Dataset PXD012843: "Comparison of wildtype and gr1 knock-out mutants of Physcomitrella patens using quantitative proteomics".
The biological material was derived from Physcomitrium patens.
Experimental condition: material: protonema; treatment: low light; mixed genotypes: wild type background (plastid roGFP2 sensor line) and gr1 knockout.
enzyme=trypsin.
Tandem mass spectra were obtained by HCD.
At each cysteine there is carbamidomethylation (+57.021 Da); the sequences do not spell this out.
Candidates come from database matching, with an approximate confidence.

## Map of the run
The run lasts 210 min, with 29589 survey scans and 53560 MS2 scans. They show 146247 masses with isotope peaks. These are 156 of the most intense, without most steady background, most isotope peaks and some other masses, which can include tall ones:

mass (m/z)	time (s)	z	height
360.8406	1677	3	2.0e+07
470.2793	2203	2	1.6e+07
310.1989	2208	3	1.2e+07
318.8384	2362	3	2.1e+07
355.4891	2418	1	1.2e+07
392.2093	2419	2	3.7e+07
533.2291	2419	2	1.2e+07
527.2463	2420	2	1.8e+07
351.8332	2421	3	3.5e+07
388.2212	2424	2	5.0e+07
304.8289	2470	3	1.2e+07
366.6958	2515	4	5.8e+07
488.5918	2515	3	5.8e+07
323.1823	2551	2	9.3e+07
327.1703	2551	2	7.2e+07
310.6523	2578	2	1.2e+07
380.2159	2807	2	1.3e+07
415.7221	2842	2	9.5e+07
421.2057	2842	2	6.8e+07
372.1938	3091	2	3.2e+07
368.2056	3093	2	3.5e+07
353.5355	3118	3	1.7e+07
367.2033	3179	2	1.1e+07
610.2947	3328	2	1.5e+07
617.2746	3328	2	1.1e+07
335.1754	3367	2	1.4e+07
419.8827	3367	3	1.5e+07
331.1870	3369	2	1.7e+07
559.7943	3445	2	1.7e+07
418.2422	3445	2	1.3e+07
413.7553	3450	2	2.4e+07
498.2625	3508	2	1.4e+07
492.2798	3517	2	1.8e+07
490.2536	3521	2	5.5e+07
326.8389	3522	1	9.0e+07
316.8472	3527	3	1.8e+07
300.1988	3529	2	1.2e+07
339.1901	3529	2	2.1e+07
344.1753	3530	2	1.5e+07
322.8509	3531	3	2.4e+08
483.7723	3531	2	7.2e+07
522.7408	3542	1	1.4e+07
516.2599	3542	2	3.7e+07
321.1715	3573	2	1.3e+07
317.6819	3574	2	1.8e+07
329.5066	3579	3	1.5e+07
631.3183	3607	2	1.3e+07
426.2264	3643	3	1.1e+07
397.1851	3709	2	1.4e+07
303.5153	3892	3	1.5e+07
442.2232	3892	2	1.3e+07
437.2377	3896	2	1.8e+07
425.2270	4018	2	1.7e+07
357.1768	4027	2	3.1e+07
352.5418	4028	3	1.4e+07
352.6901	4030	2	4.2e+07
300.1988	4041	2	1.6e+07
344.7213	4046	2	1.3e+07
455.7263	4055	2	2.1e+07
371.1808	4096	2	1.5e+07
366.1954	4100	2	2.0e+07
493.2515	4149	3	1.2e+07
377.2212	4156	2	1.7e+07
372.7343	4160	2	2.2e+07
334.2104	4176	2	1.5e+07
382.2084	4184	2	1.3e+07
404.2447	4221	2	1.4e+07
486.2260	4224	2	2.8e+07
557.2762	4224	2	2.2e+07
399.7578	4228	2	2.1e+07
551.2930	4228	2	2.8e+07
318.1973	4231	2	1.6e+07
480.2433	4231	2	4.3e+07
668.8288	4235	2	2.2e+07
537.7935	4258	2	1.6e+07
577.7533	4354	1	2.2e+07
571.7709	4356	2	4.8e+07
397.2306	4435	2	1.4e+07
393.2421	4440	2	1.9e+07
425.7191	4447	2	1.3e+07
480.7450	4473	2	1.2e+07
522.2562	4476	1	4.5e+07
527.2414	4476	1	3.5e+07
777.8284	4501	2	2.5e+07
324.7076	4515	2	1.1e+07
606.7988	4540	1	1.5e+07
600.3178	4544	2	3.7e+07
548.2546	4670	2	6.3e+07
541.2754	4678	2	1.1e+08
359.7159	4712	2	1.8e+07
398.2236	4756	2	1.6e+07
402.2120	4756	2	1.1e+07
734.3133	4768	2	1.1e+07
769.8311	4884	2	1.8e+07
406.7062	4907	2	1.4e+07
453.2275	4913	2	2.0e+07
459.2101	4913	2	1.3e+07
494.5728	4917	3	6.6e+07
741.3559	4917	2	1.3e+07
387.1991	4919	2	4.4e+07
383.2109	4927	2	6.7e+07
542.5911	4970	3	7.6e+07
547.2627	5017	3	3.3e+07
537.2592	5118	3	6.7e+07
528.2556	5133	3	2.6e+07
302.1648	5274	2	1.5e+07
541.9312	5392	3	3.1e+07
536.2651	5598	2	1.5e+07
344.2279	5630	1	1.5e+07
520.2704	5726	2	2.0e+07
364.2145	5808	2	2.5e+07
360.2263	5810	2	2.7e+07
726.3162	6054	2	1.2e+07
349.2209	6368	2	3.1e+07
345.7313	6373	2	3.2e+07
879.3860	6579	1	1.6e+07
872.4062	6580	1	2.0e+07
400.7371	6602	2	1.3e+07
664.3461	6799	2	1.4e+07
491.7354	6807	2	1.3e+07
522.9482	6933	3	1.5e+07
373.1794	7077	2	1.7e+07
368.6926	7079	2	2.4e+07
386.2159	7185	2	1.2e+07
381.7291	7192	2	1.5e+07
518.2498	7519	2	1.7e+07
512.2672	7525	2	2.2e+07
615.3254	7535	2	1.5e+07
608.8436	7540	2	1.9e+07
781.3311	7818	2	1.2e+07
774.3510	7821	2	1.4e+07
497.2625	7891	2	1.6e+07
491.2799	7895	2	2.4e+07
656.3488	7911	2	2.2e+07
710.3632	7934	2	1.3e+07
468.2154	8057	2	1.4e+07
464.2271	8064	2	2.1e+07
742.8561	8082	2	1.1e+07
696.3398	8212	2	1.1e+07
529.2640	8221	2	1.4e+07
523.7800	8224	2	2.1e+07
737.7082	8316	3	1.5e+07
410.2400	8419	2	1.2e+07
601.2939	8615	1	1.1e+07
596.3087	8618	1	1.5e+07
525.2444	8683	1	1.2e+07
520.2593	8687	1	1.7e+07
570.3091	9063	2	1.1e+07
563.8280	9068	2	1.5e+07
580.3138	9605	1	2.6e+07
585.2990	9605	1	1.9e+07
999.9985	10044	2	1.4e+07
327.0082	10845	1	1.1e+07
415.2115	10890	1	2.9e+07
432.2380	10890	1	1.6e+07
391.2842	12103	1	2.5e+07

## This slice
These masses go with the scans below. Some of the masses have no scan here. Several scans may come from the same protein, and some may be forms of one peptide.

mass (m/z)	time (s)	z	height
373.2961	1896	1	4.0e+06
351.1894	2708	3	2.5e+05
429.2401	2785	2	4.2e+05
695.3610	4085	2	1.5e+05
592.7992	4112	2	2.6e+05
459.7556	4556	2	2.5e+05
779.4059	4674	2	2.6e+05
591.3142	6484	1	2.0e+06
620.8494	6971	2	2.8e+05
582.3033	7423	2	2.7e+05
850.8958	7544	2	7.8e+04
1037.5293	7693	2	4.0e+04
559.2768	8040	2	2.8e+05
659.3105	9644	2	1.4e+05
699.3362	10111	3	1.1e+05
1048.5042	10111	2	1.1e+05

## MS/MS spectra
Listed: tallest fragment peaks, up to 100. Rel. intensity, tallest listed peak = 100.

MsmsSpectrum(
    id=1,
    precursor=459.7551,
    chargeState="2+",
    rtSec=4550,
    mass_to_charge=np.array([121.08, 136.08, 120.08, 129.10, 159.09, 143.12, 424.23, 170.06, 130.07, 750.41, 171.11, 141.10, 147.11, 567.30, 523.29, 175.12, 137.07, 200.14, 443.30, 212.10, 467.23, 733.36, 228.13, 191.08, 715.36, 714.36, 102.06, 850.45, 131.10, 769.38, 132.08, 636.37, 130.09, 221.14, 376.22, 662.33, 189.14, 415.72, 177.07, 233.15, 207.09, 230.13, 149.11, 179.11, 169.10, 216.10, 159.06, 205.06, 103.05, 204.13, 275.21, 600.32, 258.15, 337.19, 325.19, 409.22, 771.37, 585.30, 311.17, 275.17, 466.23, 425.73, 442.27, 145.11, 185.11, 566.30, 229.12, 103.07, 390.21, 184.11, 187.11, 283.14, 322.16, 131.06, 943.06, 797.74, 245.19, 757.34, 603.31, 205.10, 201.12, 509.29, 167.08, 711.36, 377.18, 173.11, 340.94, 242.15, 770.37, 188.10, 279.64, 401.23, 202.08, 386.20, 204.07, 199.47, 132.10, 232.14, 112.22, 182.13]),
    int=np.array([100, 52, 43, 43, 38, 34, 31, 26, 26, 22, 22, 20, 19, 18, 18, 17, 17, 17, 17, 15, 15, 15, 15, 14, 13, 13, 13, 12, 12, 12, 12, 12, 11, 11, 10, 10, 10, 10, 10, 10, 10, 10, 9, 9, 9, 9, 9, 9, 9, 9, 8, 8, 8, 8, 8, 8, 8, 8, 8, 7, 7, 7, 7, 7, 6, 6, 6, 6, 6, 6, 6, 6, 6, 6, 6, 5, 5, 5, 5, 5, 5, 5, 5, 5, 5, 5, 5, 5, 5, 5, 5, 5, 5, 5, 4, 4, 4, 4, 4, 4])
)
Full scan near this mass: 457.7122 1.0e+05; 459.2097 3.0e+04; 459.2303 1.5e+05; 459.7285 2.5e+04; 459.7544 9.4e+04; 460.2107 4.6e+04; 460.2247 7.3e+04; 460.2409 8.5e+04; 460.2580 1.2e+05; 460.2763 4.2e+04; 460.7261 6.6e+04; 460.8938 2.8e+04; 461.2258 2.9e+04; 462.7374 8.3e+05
Potential peptides:
1. APNIFTQK [99%]
Fragment matches: 120.08 [imm. F], 129.10 [y1-18], 130.09 [y1-17], 141.10 [a2], 147.11 [y1], 169.10 [b2], 258.15 [y2-17], 275.17 [y2], 283.14 [b3], 376.22 [y3], 415.72 [y7-17^2], 424.23 [y7^2], 523.29 [y4], 636.37 [y5], 750.41 [y6]

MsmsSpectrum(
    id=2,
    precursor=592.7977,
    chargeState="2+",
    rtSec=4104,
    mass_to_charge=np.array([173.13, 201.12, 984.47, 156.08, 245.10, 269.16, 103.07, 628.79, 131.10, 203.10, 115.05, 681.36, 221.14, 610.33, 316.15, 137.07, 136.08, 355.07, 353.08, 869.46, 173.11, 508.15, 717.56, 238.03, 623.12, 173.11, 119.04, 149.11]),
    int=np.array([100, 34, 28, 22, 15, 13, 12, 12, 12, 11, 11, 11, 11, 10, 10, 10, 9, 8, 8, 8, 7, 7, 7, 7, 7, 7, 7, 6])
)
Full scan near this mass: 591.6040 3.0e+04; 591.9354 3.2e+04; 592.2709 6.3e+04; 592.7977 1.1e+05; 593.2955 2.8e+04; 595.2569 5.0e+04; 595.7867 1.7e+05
Potential peptides:
1. TVDSTAGQGVLH [99%]
Fragment matches: 156.08 [y1], 173.13 [a2], 201.12 [b2], 269.16 [y2], 316.15 [b3], 610.33 [y6], 681.36 [y7], 869.46 [y9], 984.47 [y10]

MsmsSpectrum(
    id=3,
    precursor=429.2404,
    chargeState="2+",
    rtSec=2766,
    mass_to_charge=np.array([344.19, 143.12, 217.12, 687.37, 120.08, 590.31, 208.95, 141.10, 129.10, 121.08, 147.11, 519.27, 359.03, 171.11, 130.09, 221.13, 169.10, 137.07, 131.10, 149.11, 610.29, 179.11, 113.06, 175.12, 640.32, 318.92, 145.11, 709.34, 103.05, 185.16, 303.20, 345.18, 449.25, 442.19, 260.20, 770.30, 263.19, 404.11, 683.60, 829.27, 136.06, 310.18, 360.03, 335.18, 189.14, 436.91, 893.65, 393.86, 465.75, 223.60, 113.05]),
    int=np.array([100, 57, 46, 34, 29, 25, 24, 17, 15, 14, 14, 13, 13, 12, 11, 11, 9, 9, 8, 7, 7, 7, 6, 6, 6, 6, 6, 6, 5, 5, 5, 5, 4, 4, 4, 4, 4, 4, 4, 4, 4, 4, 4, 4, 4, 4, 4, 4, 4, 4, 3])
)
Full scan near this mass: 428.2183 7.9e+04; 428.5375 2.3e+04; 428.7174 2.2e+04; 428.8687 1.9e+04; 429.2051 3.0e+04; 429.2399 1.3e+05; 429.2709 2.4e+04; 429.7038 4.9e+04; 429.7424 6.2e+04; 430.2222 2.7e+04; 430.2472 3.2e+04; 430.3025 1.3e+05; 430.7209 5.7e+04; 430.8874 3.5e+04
Potential peptides:
1. GIPASEGVK [90%]
Fragment matches: 129.10 [y1-18], 130.09 [y1-17], 141.10 [PA-28 internal], 143.12 [a2], 147.11 [y1], 169.10 [PA internal], 171.11 [b2], 303.20 [y3], 335.18 [y7-18^2], 344.19 [y7^2], 442.19 [PASEG internal], 519.27 [y5], 590.31 [y6], 687.37 [y7]

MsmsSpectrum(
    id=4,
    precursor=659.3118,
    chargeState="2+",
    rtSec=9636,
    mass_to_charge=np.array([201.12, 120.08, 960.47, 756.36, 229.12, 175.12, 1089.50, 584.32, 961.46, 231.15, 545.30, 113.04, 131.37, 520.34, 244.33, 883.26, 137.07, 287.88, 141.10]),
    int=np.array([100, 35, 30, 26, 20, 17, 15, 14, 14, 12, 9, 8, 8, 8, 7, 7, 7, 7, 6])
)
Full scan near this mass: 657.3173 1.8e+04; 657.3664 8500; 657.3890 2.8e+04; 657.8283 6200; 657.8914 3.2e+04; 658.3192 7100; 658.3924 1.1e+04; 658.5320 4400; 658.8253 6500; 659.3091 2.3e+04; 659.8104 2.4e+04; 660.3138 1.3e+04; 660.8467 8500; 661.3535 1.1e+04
Potential peptides:
1. DIEGFGDYFVR [99%]
Fragment matches: 120.08 [imm. F], 175.12 [y1], 201.12 [a2], 229.12 [b2], 584.32 [y4], 756.36 [y6], 960.47 [y8], 1089.50 [y9]

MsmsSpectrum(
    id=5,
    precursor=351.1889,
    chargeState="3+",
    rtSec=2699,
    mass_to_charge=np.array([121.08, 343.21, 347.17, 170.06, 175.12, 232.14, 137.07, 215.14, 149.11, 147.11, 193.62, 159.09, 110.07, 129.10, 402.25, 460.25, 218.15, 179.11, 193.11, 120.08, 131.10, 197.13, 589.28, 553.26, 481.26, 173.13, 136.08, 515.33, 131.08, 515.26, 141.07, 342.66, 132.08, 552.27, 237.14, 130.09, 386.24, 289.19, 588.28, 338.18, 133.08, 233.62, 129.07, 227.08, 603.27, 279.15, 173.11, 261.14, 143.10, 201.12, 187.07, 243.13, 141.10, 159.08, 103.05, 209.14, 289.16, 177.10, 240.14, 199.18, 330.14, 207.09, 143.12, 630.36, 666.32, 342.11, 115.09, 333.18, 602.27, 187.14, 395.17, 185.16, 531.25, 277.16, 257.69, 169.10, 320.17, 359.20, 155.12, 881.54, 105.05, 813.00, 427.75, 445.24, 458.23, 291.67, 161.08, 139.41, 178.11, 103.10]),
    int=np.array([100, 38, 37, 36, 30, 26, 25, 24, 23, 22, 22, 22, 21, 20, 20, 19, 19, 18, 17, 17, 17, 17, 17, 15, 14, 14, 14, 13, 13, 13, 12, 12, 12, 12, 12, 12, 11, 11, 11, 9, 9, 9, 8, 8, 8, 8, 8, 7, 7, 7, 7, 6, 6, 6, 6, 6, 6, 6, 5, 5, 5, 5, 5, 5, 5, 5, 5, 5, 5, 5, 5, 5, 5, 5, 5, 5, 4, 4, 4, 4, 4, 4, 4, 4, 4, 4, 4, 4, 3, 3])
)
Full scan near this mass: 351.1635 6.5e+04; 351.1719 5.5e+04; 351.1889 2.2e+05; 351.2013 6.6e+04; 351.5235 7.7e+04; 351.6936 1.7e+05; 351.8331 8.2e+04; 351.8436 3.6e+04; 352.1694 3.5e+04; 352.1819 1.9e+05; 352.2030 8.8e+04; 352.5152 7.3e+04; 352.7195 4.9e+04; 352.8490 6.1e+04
Potential peptides:
1. SLHVDNPAAK [99%]
Fragment matches: 110.07 [imm. H], 129.10 [y1-18], 130.09 [y1-17], 147.11 [y1], 173.13 [a2], 193.62 [y4^2], 201.12 [b2], 218.15 [y2], 289.19 [y3], 320.17 [b3-18], 338.18 [b3], 386.24 [y4], 552.27 [b5], 666.32 [b6]

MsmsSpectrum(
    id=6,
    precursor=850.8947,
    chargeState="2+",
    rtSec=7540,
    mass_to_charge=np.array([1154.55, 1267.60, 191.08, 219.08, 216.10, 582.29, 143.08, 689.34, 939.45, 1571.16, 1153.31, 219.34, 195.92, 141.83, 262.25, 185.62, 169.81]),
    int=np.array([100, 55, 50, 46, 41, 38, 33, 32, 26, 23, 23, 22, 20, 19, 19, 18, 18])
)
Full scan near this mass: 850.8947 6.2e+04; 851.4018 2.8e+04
Potential peptides:
1. SMSQLSQDEINSFSK [90%]
Fragment matches: 191.08 [a2], 216.10 [SQ internal], 219.08 [b2], 582.29 [y5], 689.34 [y12-18^2], 939.45 [y8], 1154.55 [y10], 1267.60 [y11]

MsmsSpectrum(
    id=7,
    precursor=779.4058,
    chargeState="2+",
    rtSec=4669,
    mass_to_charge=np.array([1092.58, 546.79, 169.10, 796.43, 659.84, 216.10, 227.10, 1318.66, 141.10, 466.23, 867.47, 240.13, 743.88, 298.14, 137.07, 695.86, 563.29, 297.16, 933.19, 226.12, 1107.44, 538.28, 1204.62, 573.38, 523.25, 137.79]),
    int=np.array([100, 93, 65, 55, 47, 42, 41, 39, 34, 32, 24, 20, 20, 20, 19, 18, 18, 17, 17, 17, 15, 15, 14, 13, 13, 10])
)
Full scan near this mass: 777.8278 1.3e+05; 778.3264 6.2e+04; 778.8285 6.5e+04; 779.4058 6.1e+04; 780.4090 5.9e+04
Potential peptides:
1. APAPEPQAPVEQRPA [90%]
Fragment matches: 141.10 [a2], 169.10 [b2], 226.12 [PQ internal], 227.10 [PE internal], 240.13 [b3], 297.16 [PQA internal], 298.14 [APE internal], 466.23 [b5], 523.25 [PEPQA internal], 538.28 [y10-17^2], 546.79 [y10^2], 659.84 [y12^2], 743.88 [y14^2], 796.43 [y7], 867.47 [y8], 1092.58 [y10], 1318.66 [y12]

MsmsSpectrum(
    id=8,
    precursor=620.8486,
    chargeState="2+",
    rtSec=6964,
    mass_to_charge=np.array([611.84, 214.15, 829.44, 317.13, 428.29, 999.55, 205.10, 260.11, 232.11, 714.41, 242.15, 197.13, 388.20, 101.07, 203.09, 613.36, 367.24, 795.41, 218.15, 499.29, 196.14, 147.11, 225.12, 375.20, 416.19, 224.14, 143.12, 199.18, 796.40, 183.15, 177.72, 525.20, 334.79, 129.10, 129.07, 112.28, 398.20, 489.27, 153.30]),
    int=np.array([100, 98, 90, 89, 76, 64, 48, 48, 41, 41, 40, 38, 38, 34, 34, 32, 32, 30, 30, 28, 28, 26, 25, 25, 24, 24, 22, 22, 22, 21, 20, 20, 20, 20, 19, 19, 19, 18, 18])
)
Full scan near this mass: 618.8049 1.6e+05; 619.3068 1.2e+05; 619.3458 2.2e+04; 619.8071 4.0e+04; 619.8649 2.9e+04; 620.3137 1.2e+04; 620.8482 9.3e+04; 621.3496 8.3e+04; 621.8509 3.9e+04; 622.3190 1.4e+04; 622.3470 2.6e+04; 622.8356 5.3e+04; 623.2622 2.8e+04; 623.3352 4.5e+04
Potential peptides:
1. QLGLDTANPIAK [99%]
Fragment matches: 101.07 [a1], 129.10 [y1-18], 147.11 [y1], 214.15 [a2], 218.15 [y2], 224.14 [b2-18], 225.12 [b2-17], 242.15 [b2], 428.29 [y4], 611.84 [prec-18^2], 613.36 [y6], 714.41 [y7], 795.41 [b8-18], 829.44 [y8], 999.55 [y10]

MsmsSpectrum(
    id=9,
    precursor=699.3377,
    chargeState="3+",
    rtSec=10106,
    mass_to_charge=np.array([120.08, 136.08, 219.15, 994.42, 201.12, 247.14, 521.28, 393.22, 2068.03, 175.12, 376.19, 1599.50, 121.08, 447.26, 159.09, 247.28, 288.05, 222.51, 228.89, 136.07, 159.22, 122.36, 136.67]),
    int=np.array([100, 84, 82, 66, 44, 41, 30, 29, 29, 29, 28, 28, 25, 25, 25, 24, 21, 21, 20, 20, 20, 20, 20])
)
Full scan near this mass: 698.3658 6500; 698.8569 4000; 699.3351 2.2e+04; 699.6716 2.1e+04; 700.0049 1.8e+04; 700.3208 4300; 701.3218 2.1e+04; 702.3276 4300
Potential peptides:
1. VFEVSLADLQNDEDQAFR [90%]
Fragment matches: 120.08 [imm. F], 175.12 [y1], 201.12 [SL internal], 219.15 [a2], 247.14 [b2], 376.19 [b3], 393.22 [y3], 521.28 [y4], 994.42 [y8]

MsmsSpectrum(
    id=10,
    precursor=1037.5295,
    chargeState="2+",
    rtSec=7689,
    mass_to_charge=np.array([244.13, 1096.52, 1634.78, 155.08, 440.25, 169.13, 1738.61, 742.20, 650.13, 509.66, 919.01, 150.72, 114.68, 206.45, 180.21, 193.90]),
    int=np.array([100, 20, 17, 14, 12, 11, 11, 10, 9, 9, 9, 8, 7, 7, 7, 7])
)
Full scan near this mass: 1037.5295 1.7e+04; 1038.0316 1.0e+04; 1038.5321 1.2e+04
Potential peptides:
1. IERPVGDEAEPVAEAAPVPGA [60%]
Fragment matches: 155.08 [PG internal], 244.13 [y3], 440.25 [y5], 1096.52 [b10], 1634.78 [b16]

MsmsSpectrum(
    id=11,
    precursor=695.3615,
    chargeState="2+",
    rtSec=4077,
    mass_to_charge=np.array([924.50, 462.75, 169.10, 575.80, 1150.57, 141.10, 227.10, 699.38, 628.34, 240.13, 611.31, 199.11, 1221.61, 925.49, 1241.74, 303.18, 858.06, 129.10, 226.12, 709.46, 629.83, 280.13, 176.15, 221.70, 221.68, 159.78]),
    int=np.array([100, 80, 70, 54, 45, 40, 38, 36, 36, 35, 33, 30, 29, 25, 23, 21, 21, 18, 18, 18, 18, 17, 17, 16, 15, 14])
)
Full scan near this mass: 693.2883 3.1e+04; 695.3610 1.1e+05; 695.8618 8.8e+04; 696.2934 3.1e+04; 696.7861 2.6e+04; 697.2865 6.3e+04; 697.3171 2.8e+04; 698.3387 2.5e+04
Relative to scan 7, the neutral mass is about 168.09 Da lighter. Shared peaks include that scan's b2 and b3. Moved by the same mass, divided by the ion's charge: scan 7's y7 to 628.34 (y5 here), y8 to 699.38 (y6 here), y10 to 924.50 (y8 here), y10^2 to 462.75 (y8^2 here), y12 to 1150.57 (y10 here).
Potential peptides:
1. APAPEPQAPVEQR [99%]
Fragment matches: 141.10 [a2], 169.10 [b2], 199.11 [PE-28 internal], 226.12 [PQ internal], 227.10 [PE internal], 240.13 [b3], 303.18 [y2], 462.75 [y8^2], 575.80 [y10^2], 611.31 [y11^2], 628.34 [y5], 699.38 [y6], 924.50 [y8], 1150.57 [y10], 1221.61 [y11]

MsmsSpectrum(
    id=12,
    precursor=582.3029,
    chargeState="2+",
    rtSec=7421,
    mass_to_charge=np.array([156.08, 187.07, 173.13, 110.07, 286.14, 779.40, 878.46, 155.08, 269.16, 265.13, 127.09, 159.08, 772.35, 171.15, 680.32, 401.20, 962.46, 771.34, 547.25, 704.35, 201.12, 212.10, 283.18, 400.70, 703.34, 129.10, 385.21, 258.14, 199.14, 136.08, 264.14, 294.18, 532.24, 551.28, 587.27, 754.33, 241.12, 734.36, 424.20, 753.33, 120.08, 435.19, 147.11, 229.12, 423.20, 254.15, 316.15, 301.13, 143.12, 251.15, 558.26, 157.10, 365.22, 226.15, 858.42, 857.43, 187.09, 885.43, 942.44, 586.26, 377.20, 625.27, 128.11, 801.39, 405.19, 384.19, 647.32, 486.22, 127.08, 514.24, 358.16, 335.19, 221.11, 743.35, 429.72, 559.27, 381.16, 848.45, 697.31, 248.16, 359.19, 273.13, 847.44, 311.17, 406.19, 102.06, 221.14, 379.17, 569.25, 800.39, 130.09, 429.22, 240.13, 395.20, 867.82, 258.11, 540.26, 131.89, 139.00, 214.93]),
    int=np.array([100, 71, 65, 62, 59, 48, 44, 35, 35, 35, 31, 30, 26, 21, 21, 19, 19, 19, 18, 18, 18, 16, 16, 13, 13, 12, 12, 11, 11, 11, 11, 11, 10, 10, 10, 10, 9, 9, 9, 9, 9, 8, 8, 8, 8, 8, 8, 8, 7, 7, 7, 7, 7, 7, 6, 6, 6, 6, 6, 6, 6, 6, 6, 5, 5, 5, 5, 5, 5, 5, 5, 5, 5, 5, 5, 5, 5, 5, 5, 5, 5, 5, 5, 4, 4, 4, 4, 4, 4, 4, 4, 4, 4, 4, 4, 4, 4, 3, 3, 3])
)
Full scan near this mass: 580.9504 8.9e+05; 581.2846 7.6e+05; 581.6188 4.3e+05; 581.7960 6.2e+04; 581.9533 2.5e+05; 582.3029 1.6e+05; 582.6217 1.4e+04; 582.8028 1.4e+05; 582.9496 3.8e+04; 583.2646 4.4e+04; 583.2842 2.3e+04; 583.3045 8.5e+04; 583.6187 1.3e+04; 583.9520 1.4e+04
Potential peptides:
1. DAVVVEADAFK [99%]
Fragment matches: 102.06 [imm. E], 120.08 [imm. F], 129.10 [y1-18], 130.09 [y1-17], 147.11 [y1], 159.08 [a2], 187.07 [b2], 258.11 [ADA internal], 258.14 [a3], 286.14 [b3], 294.18 [y2], 365.22 [y3], 385.21 [b4], 551.28 [y5], 680.32 [y6], 779.40 [y7], 878.46 [y8]

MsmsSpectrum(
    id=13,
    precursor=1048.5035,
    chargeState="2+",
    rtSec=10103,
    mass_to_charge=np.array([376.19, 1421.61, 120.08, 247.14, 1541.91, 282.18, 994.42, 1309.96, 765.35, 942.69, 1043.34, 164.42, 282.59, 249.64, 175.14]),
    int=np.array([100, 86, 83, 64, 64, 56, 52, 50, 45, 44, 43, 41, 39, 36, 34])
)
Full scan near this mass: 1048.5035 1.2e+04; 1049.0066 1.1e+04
Same neutral mass as scan 9, in a different charge state and at about the same time. Recurring here: that scan's b2, b3 and y8.
Potential peptides:
1. VFEVSLADLQNDEDQAFR [90%]
Fragment matches: 120.08 [imm. F], 247.14 [b2], 376.19 [b3], 765.35 [y6], 994.42 [y8], 1421.61 [y12]

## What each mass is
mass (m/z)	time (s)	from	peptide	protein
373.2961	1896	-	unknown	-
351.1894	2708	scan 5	SLHVDNPAAK	CCT-beta (A9TSP4)
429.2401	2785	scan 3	GIPASEGVK	Plastidal glycolate/glycerate translocator 1, chloroplastic (A0A2K1L8E5)
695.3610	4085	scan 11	APAPEPQAPVEQR	Uncharacterized protein (A0A7I4BIY4)
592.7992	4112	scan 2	TVDSTAGQGVLH	Plastidal glycolate/glycerate translocator 1, chloroplastic (A0A2K1L8E5)
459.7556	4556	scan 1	APNIFTQK	Small ribosomal subunit protein eS1 (A9SLV9)
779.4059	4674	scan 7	APAPEPQAPVEQRPA	Uncharacterized protein (A0A7I4BIY4)
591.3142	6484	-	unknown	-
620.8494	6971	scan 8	QLGLDTANPIAK	Zeta toxin domain-containing protein (A0A2K1L007)
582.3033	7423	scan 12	DAVVVEADAFK	Zeta toxin domain-containing protein (A0A2K1L007)
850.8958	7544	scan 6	SMSQLSQDEINSFSK	Zeta toxin domain-containing protein (A0A2K1L007)
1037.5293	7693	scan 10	IERPVGDEAEPVAEAAPVPGA (uncertain)	a variant or close relative of Small ribosomal subunit protein eS1 (A9SLV9), if the peptide is right
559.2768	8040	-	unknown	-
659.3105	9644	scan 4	DIEGFGDYFVR	Zeta toxin domain-containing protein (A0A2K1L007)
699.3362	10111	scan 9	VFEVSLADLQNDEDQAFR	Small ribosomal subunit protein eS1 (A9SLV9)
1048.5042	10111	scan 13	VFEVSLADLQNDEDQAFR	Small ribosomal subunit protein eS1 (A9SLV9)

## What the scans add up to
- Scans 1, 9 and 13: 2 peptides of Small ribosomal subunit protein eS1 (LOC112275360, A9SLV9). These scans cover residues 34-41 and 65-82 of its 263 residues. Scan 10 may belong here too.
- Scans 2 and 3: 2 peptides of Plastidal glycolate/glycerate translocator 1, chloroplastic (LOC112288579, A0A2K1L8E5). These scans cover residues 114-125 and 218-226 of its 548 residues.
- Scans 4, 6, 8 and 12: 4 peptides of Zeta toxin domain-containing protein (LOC112276807, A0A2K1L007). These scans cover residues 48-70, 242-252 and 520-534 of its 534 residues.
- Scans 7 and 11: 2 peptides of Uncharacterized protein (LOC112295435, A0A7I4BIY4). These scans cover residues 156-170 of its 243 residues.